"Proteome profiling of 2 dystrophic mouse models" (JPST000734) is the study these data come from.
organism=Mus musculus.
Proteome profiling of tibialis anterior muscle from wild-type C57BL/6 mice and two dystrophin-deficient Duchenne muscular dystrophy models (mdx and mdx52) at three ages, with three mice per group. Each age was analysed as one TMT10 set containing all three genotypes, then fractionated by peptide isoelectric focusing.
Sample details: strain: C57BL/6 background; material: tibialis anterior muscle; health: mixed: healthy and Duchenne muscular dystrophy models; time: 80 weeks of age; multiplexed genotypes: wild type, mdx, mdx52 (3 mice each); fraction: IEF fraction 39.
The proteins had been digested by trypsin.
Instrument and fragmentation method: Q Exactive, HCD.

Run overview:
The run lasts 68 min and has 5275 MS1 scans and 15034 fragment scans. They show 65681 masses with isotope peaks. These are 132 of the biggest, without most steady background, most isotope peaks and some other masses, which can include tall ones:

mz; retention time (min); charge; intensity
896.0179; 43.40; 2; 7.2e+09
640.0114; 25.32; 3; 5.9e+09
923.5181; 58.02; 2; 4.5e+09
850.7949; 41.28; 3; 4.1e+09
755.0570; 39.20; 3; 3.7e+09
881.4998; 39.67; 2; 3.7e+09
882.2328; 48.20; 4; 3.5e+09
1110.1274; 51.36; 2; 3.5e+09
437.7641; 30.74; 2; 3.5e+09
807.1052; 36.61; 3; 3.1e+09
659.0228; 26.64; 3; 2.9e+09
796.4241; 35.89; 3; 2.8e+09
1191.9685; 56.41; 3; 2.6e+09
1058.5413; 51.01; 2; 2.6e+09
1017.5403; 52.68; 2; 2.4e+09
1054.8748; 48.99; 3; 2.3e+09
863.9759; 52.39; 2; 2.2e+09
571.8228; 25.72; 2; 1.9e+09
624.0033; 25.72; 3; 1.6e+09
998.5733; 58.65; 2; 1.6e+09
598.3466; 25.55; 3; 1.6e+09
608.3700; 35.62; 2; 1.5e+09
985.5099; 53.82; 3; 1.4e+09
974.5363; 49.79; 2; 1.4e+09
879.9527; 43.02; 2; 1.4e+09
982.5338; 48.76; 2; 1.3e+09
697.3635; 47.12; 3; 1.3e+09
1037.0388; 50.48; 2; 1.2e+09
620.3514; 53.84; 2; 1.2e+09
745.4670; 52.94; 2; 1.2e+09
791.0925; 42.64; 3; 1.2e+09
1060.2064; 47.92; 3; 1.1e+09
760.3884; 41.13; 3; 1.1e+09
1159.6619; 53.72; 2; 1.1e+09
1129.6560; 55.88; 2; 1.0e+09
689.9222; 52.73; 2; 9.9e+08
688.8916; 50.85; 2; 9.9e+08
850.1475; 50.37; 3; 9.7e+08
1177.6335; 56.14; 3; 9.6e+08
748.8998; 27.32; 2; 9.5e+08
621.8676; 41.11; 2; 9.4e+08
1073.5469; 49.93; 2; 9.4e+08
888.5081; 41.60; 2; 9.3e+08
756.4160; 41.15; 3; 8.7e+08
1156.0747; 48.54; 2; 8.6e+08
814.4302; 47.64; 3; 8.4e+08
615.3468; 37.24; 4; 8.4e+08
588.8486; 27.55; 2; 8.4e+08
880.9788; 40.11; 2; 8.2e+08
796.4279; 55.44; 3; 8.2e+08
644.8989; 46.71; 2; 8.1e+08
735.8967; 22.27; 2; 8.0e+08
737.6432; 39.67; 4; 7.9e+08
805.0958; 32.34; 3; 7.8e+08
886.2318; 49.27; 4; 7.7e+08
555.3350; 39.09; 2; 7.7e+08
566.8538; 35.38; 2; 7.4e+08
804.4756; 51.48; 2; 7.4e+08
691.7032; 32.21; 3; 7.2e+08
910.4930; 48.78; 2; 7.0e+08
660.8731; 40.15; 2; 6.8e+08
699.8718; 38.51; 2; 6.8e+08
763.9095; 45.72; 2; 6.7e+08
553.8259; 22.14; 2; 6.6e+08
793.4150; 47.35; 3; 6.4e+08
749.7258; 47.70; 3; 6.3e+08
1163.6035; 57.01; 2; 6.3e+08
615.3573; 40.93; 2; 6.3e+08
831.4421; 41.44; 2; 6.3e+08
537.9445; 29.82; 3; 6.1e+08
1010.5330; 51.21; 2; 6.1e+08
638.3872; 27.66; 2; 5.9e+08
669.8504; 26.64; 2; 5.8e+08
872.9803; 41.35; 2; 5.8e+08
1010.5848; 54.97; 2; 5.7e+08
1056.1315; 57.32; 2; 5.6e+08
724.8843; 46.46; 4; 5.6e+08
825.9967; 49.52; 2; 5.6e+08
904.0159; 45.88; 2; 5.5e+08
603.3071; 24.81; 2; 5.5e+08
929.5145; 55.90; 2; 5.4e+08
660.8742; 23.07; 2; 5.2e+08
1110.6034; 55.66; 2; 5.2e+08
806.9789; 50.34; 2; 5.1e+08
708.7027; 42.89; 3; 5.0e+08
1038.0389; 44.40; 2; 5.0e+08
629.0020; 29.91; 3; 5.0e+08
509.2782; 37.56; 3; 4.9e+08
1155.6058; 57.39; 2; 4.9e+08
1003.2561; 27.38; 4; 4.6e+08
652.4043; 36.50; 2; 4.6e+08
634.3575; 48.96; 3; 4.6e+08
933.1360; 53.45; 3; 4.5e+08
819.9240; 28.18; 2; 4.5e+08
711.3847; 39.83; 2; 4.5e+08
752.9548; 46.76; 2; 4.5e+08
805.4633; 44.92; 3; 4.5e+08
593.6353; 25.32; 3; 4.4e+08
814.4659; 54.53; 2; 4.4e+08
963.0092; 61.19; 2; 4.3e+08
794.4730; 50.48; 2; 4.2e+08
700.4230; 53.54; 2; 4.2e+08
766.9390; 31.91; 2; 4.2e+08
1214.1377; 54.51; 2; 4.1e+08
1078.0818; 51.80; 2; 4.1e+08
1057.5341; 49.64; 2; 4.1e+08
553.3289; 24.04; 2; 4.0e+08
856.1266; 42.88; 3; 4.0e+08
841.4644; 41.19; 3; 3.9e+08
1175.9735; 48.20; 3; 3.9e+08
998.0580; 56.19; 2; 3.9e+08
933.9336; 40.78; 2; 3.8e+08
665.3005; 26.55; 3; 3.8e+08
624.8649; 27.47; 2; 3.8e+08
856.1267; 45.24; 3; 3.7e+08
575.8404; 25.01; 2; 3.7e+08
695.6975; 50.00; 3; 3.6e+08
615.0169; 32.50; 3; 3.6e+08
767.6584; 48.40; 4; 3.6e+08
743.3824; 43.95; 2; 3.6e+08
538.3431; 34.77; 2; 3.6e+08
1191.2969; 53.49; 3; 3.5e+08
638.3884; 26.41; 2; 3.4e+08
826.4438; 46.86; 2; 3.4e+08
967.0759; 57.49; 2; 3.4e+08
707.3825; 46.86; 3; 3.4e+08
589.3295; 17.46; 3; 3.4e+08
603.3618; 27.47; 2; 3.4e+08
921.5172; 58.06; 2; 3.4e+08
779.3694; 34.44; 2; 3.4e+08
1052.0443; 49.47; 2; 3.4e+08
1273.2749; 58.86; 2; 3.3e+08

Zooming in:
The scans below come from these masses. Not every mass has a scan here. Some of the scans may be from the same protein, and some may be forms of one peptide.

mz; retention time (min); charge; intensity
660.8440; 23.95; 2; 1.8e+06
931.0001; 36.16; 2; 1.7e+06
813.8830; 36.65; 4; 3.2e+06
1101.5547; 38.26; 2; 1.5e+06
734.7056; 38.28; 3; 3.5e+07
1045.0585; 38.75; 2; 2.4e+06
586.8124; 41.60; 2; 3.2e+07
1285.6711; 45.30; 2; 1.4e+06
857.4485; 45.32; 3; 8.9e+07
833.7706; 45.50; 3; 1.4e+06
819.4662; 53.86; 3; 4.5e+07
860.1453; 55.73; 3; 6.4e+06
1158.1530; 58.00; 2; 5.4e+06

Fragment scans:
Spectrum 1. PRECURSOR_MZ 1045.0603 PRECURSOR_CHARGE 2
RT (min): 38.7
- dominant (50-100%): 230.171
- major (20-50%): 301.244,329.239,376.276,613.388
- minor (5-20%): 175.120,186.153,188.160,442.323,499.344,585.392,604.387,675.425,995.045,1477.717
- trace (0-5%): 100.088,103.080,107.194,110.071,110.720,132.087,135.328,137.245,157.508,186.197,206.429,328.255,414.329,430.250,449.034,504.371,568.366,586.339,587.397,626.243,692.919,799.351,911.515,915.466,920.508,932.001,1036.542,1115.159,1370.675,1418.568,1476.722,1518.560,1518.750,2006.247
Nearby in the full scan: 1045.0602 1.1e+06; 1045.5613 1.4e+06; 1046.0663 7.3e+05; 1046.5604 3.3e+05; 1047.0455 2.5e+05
Peak labels: 230.171 cleaved tag, 329.239 b_1, 301.244 a_1, 376.276 y_1, 613.388 b_4, 442.323 b_2, 499.344 b_3, 585.392 a_4, 675.425 y_3, 604.387 y_2, 414.329 a_2, 1476.722 y_10, 920.508 y_5, 1036.542 precursor-NH3++, 911.515 b_7
Peptide call: (tmt)-VLGNPSNEEMNAK(succ)K(tmt)
Estimated confidence: high

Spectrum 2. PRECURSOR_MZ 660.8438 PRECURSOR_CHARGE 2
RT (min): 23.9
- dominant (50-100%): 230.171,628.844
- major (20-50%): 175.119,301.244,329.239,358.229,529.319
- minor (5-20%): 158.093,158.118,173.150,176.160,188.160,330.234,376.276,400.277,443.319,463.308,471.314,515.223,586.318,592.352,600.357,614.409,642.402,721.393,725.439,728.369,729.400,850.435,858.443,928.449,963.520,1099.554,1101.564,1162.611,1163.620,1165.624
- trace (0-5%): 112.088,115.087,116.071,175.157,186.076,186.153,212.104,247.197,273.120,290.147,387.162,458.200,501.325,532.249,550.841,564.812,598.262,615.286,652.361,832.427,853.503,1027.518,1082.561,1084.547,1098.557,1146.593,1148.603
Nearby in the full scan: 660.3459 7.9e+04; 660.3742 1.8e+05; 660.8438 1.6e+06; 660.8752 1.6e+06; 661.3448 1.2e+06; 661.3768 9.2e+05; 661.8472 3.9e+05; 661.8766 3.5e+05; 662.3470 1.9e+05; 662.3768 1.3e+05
Peak labels: 230.171 cleaved tag, 628.844 precursor-CH4SO++, 175.119 y_1, 529.319 b_3, 329.239 b_1, 301.244 a_1, 642.402 b_4, 928.449 y_8-CH4SO, 614.409 a_4, 400.277 b_2, 728.369 y_6-CH4SO, 158.093 y_1-NH3, 725.439 b_5-CH4SO, 515.223 y_4-NH3, 615.286 y_5-CH4SO, 501.325 a_3, 853.503 b_6-CH4SO, 387.162 y_3-NH3, 532.249 y_4, 290.147 y_2, 273.120 y_2-NH3, 112.088 Imm-R-NH3
Peptide call: (tmt)-VAEIM(ox)QNDR
Estimated confidence: very high
Apparently also in the isolation window: (tmt)-QLEEESK(tmt), 2+, precursor 660.87. Ions: 376.276 y_1, 463.308 y_2, 471.314 b_2, 592.352 y_3, 600.357 b_3, 721.393 y_4, 729.400 b_4, 850.435 y_5, 858.443 b_5, 963.520 y_6

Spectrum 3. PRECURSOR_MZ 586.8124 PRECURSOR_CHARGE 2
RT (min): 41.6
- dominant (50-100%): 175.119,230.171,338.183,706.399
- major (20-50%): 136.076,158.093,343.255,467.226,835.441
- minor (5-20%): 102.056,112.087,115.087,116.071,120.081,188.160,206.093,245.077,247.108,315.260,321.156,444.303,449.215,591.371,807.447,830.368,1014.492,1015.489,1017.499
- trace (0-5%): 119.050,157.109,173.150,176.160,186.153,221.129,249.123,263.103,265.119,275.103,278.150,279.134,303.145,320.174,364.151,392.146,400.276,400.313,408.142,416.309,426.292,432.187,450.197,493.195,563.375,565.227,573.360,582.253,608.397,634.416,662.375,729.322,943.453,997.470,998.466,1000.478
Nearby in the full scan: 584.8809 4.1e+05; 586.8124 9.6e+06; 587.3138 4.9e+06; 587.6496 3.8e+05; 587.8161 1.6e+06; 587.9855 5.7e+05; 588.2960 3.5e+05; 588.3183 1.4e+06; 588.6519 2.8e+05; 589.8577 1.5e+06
Peak labels: 338.183 y_2, 706.399 b_4, 230.171 cleaved tag, 175.119 y_1, 136.076 Imm-Y, 467.226 y_3, 158.093 y_1-NH3, 343.255 b_1, 835.441 b_5, 315.260 a_1, 444.303 b_2, 321.156 y_2-NH3, 112.087 Imm-R-NH3, 830.368 y_6, 807.447 a_5, 591.371 b_3, 449.215 y_3-H2O, 120.081 Imm-F, 245.077 internal-DE, 102.056 Imm-E, 364.151 internal-TFD, 157.109 y_1-H2O, 416.309 a_2, 221.129 internal-TF-CO, 563.375 a_3, 426.292 b_2-H2O, 249.123 internal-TF, 729.322 y_5, 263.103 internal-FD, 582.253 y_4, 573.360 b_3-H2O, 565.227 y_4-NH3, 408.142 internal-DEY, 320.174 y_2-H2O, 450.197 y_3-NH3, 392.146 internal-FDE, 493.195 internal-TFDE
Peptide call: (tmt)-LTFDEYR
Estimated confidence: very high

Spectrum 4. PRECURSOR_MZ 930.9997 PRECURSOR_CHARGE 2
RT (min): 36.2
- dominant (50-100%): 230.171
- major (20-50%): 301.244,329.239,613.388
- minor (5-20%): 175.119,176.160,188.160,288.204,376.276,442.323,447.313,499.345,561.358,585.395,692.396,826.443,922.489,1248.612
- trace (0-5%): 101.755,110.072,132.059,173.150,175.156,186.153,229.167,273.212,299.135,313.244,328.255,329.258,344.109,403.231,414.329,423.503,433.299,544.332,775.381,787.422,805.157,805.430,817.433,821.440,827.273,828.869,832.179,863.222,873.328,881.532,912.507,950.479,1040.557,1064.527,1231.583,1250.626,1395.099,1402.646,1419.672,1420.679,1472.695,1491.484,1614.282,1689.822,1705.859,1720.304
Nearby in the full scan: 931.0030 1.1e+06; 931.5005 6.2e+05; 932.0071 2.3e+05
Against scan 1, the neutral mass is about 228.12 Da lighter. Shared peaks include that scan's b_1, b_2, b_3, b_4 and y_1. Shifted by that mass: that scan's y_3 to 447.313 (y_2 here), y_5 to 692.396 (y_4 here), y_10 to 1248.612 (y_9 here).
Peak labels: 230.171 cleaved tag, 329.239 b_1, 613.388 b_4, 301.244 a_1, 442.323 b_2, 499.345 b_3, 376.276 y_1, 1248.612 y_9, 585.395 a_4, 561.358 y_3, 447.313 y_2, 692.396 y_4, 922.489 precursor-NH3++, 1040.557 b_8, 414.329 a_2, 1064.527 y_7, 1231.583 y_9-NH3, 821.440 y_5, 1420.679 y_11 M+1, 299.135 internal-NPS, 1402.646 y_11-NH3, 950.479 y_6, 1419.672 y_11, 544.332 y_3-NH3
Peptide call: (tmt)-VLGNPSNEEMNAK(tmt)
Estimated confidence: very high

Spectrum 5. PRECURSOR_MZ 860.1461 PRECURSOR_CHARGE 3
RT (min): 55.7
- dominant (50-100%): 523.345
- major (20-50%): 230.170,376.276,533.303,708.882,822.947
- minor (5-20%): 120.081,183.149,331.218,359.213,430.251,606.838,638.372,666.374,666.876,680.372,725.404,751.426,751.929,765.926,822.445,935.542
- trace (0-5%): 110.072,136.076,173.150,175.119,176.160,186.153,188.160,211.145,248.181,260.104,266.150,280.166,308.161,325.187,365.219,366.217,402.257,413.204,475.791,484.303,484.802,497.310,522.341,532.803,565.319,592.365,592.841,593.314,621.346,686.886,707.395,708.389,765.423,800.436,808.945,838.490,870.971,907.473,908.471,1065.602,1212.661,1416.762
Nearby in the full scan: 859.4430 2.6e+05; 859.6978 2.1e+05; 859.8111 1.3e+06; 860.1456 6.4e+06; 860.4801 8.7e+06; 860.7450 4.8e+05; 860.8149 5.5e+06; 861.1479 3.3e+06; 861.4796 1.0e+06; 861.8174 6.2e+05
Peak labels: 523.345 y_2, 533.303 b_5++, 230.170 cleaved tag, 708.882 b_8++, 376.276 y_1, 822.947 b_10++ M+1, 725.404 y_4, 822.445 b_10++, 680.372 b_7++, 359.213 b_1, 638.372 y_3, 183.149 internal-PI-CO, 606.838 b_6++, 935.542 y_6, 120.081 Imm-F, 430.251 b_2, 765.926 b_9++ M+1, 331.218 a_1, 765.423 b_9++, 136.076 Imm-Y, 707.395 y_4-H2O, 1065.602 b_5, 211.145 internal-PI, 475.791 b_4++, 592.365 internal-AYK(tmt), 1416.762 b_8, 593.314 b_3, 870.971 b_11++, 402.257 a_2, 838.490 y_5, 413.204 internal-PISN(deam), 325.187 internal-INP, 1212.661 b_6, 565.319 a_3, 621.346 y_3-NH3
Peptide call: (tmt)-EAYK(tmt)DFFGINPISN(deam)FK(tmt)
Estimated confidence: very high

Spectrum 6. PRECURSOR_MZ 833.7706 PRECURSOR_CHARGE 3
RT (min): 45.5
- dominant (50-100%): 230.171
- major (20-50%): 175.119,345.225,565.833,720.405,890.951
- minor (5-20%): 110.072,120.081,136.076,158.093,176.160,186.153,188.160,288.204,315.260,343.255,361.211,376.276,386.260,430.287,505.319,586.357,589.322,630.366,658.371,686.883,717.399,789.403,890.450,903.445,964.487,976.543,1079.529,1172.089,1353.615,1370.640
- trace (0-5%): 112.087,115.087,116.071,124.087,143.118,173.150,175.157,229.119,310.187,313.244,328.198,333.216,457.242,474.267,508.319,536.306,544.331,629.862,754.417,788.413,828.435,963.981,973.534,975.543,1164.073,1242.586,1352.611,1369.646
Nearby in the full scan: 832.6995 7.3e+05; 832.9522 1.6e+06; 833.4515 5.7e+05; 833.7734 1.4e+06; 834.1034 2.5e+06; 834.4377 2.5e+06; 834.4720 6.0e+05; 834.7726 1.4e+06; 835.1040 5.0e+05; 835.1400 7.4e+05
Peak labels: 230.171 cleaved tag, 565.833 b_6++, 175.119 y_1, 345.225 y_3, 720.405 y_6, 890.951 b_12++ M+1, 288.204 y_2, 890.450 b_12++, 343.255 b_1, 315.260 a_1, 158.093 y_1-NH3, 120.081 Imm-F, 658.371 b_4, 136.076 Imm-Y, 430.287 b_2, 964.487 b_13++ M+1, 1353.615 y_12-NH3 M+1, 686.883 b_9++, 1370.640 y_12 M+1, 630.366 b_7++ M+1, 112.087 Imm-R-NH3, 328.198 y_3-NH3, 474.267 y_4, 1352.611 y_12-NH3, 508.319 b_5++, 629.862 b_7++, 1369.646 y_12, 544.331 b_3, 229.119 internal-VE, 457.242 y_4-NH3, 963.981 b_13++
Peptide call: (tmt)-ISNNK(tmt)DQGGYEDFVEGLR
Estimated confidence: very high

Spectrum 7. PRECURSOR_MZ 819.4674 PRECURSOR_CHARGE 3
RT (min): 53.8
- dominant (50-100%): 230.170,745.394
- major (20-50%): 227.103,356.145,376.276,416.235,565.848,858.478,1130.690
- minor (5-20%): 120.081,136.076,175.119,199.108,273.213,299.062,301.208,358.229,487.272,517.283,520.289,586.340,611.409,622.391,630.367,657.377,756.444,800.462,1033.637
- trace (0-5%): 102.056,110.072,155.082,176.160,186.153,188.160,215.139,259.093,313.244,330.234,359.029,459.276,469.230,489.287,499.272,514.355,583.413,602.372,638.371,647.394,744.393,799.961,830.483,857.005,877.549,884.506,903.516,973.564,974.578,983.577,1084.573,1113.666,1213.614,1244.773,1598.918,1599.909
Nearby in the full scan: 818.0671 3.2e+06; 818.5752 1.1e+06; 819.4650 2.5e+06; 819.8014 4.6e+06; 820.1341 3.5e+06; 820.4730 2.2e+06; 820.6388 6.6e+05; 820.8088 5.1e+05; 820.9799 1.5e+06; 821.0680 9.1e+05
Peak labels: 745.394 b_5, 230.170 cleaved tag, 858.478 b_6, 1130.690 y_8, 227.103 internal-PE, 416.235 b_2, 565.848 y_8++, 356.145 internal-PEE, 520.289 y_4, 517.283 b_3, 611.409 internal-PGVK(tmt), 175.119 y_1, 199.108 internal-PE-CO, 301.208 b_1, 630.367 b_4, 622.391 y_9++, 120.081 Imm-F, 273.213 a_1, 1033.637 y_7, 800.462 y_12++ M+1, 602.372 a_4, 469.230 internal-LPEE, 877.549 y_5, 1113.666 y_8-NH3, 1213.614 b_9, 102.056 Imm-E, 1084.573 b_8, 830.483 a_6, 1599.909 y_12 M+1, 799.961 y_12++, 155.082 internal-PG, 215.139 internal-TL, 499.272 b_3-H2O, 1598.918 y_12, 259.093 internal-EE, 489.287 a_3, 514.355 internal-GVK(tmt)
Peptide call: (tmt)-ADTLDLPEELPGVK(tmt)PFTR
Estimated confidence: very high

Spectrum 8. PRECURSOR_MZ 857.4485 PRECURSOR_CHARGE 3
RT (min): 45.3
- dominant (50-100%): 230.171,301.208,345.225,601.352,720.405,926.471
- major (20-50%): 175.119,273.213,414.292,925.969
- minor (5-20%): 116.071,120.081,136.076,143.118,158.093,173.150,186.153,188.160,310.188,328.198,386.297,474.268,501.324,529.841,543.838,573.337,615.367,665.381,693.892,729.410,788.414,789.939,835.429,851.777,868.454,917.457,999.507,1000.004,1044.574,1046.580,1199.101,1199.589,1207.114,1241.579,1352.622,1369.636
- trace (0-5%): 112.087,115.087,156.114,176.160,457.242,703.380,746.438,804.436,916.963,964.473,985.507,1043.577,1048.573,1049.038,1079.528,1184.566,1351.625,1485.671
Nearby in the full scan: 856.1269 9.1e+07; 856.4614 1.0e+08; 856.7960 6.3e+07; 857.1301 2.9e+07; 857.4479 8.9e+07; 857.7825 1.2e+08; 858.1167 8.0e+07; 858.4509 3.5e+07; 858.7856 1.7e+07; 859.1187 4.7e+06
Relative to scan 6, this peptide measures about 71.03 Da heavier. Recurring here: that scan's y_1, y_3, y_4, y_6 and y_12. Shifted by that mass, divided by the ion's charge: scan 6's b_1 to 414.292 (b_2 here), b_2 to 501.324 (b_3 here), b_3 to 615.367 (b_4 here), b_4 to 729.410 (b_5 here), b_5++ to 543.838 (b_6++ here).
Peak labels: 230.171 cleaved tag, 720.405 y_6, 601.352 b_7++, 345.225 y_3, 301.208 b_1, 926.471 b_13++ M+1, 175.119 y_1, 925.969 b_13++, 273.213 a_1, 414.292 b_2, 158.093 y_1-NH3, 120.081 Imm-F, 665.381 b_8++, 1352.622 y_12-NH3, 386.297 a_2, 835.429 y_7, 1000.004 b_14++ M+1, 543.838 b_6++, 501.324 b_3, 136.076 Imm-Y, 1369.636 y_12, 1241.579 y_11, 868.454 b_12++, 615.367 b_4, 474.268 y_4, 328.198 y_3-NH3, 999.507 b_14++, 917.457 b_13-NH3++, 851.777 precursor-NH3+++, 693.892 b_9++, 573.337 y_5, 729.410 b_5, 112.087 Imm-R-NH3, 964.473 y_8, 916.963 b_13-H2O++, 1184.566 y_10, 1049.038 b_15++, 457.242 y_4-NH3, 1351.625 y_12-H2O, 703.380 y_6-NH3
Peptide call: (tmt)-AISNNK(tmt)DQGGYEDFVEGLR
Estimated confidence: very high

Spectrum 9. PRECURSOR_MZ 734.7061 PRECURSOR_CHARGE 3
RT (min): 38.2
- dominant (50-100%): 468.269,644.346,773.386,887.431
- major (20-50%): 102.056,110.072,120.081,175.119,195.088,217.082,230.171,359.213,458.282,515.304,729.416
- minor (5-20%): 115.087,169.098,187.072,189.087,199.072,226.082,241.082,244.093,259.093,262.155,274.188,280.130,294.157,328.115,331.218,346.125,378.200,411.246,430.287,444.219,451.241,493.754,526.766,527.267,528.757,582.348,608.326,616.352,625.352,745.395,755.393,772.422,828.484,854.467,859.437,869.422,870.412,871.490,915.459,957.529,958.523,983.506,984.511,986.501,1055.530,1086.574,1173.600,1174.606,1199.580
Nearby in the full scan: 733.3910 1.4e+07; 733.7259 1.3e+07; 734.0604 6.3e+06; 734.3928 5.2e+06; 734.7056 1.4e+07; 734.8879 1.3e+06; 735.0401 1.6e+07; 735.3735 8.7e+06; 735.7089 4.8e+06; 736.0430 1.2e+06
Peak labels: 887.431 b_6, 644.346 b_4, 468.269 y_4, 773.386 b_5, 458.282 b_2, 359.213 b_1, 175.119 y_1, 515.304 b_3, 217.082 internal-SE, 230.171 cleaved tag, 102.056 Imm-E, 195.088 internal-GH, 110.072 Imm-H, 120.081 Imm-F, 226.082 internal-EN-H2O, 755.393 y_6-NH3, 986.501 b_7, 772.422 y_6, 616.352 a_4, 241.082 internal-EE-H2O, 189.087 internal-SE-CO, 274.188 y_2, 346.125 internal-SEE, 411.246 y_3, 451.241 y_4-NH3, 199.072 internal-SE-H2O, 859.437 a_6, 331.218 a_1, 294.157 internal-GHV, 259.093 internal-EE, 608.326 y_5-NH3, 745.395 a_5, 244.093 internal-EN, 854.467 y_7-NH3, 871.490 y_7, 187.072 internal-GE, 625.352 y_5, 430.287 a_2, 870.412 b_6-NH3, 1199.580 y_10-NH3, 984.511 y_8-NH3 M+1, 328.115 internal-SEE-H2O, 1055.530 b_8-H2O, 869.422 b_6-H2O, 983.506 y_8-NH3, 378.200 y_6-NH3++
Peptide call: (tmt)-EVGEENVSEEVFR(cit)GHVR
Estimated confidence: high

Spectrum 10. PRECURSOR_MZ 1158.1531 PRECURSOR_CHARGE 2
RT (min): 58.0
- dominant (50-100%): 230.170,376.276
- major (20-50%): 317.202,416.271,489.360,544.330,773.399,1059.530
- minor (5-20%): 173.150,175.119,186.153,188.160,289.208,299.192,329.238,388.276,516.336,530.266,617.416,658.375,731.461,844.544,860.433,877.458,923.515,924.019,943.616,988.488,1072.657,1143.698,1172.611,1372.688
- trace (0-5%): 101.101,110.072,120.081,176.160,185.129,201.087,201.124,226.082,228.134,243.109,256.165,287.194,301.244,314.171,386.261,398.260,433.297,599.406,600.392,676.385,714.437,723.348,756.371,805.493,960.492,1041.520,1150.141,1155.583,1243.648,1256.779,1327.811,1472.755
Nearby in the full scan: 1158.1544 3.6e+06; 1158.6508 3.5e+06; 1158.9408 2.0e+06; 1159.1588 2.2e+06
Peak labels: 230.170 cleaved tag, 376.276 y_1, 317.202 b_1, 773.399 b_5, 489.360 y_2, 416.271 b_2, 544.330 b_3, 1059.530 b_8, 731.461 y_4, 844.544 y_5, 388.276 a_2, 988.488 b_7, 1143.698 y_8, 289.208 a_1, 1172.611 b_9, 617.416 y_3, 658.375 b_4, 1372.688 b_11, 1072.657 y_7, 516.336 a_3, 860.433 b_6, 943.616 y_6, 1243.648 b_10, 398.260 b_2-H2O, 600.392 y_3-NH3, 1256.779 y_9, 714.437 y_4-NH3, 1327.811 y_10, 960.492 a_7, 201.087 internal-AE, 228.134 internal-VQ, 185.129 internal-AL, 243.109 internal-QN, 599.406 y_3-H2O, 256.165 internal-ALA, 314.171 internal-LAE, 756.371 b_5-NH3, 1155.583 b_9-NH3, 1041.520 b_8-H2O
Peptide call: (tmt)-SVQNDSQALAEVLNQLK(tmt)
Estimated confidence: very high

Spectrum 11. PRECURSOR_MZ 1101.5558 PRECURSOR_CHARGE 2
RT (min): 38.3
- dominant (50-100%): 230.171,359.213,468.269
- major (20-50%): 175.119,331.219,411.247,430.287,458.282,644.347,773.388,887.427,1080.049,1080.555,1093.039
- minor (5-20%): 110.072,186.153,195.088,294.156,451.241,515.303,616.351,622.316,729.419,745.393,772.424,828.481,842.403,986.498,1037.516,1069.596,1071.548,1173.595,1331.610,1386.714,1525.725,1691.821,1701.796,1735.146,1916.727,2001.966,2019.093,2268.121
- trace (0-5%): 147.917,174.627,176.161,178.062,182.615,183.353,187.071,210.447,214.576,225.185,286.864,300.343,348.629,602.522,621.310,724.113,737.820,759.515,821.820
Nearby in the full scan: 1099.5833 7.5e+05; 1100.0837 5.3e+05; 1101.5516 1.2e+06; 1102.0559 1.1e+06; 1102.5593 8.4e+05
Peak labels: 359.213 b_1, 230.171 cleaved tag, 468.269 y_4, 331.219 a_1, 175.119 y_1, 644.347 b_4, 887.427 b_6, 430.287 a_2, 458.282 b_2, 411.247 y_3, 773.388 b_5, 195.088 internal-GH, 110.072 Imm-H, 515.303 b_3, 986.498 b_7, 616.351 a_4, 294.156 internal-GHV, 451.241 y_4-NH3, 1331.610 b_10, 745.393 a_5, 187.071 internal-GE
Peptide call: (tmt)-EVGEENVSEEVFRGHVR with an M+1 precursor
Estimated confidence: high

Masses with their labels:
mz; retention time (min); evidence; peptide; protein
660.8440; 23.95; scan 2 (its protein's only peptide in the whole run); (tmt)-VAEIM(ox)QNDR; Ppm1l (rests on one peptide)
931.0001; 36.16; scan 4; (tmt)-VLGNPSNEEMNAK(tmt); Myl1
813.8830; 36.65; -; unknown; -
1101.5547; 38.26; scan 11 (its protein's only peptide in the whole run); (tmt)-EVGEENVSEEVFRGHVR with an M+1 precursor; Hrc (rests on one peptide)
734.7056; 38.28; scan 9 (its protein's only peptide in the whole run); (tmt)-EVGEENVSEEVFR(cit)GHVR; Hrc (rests on one peptide)
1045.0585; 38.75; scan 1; (tmt)-VLGNPSNEEMNAK(succ)K(tmt); Myl1
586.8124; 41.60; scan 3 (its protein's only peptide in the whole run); (tmt)-LTFDEYR; Anxa3 (rests on one peptide)
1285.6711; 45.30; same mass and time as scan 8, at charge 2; (tmt)-AISNNK(tmt)DQGGYEDFVEGLR; Myl1
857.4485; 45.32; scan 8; (tmt)-AISNNK(tmt)DQGGYEDFVEGLR; Myl1
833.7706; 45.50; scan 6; (tmt)-ISNNK(tmt)DQGGYEDFVEGLR; Myl1
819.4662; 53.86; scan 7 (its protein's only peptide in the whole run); (tmt)-ADTLDLPEELPGVK(tmt)PFTR; Mmut (rests on one peptide)
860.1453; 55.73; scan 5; (tmt)-EAYK(tmt)DFFGINPISN(deam)FK(tmt); Srl (or a close relative)
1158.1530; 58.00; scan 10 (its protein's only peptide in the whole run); (tmt)-SVQNDSQALAEVLNQLK(tmt); Dsp (rests on one peptide)

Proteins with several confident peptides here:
- Scans 1, 4, 6 and 8: 4 peptides of Myosin light chain 1/3, skeletal muscle isoform (Myl1, P05977). These scans cover residues 88-101 and 113-131 of its 188 residues.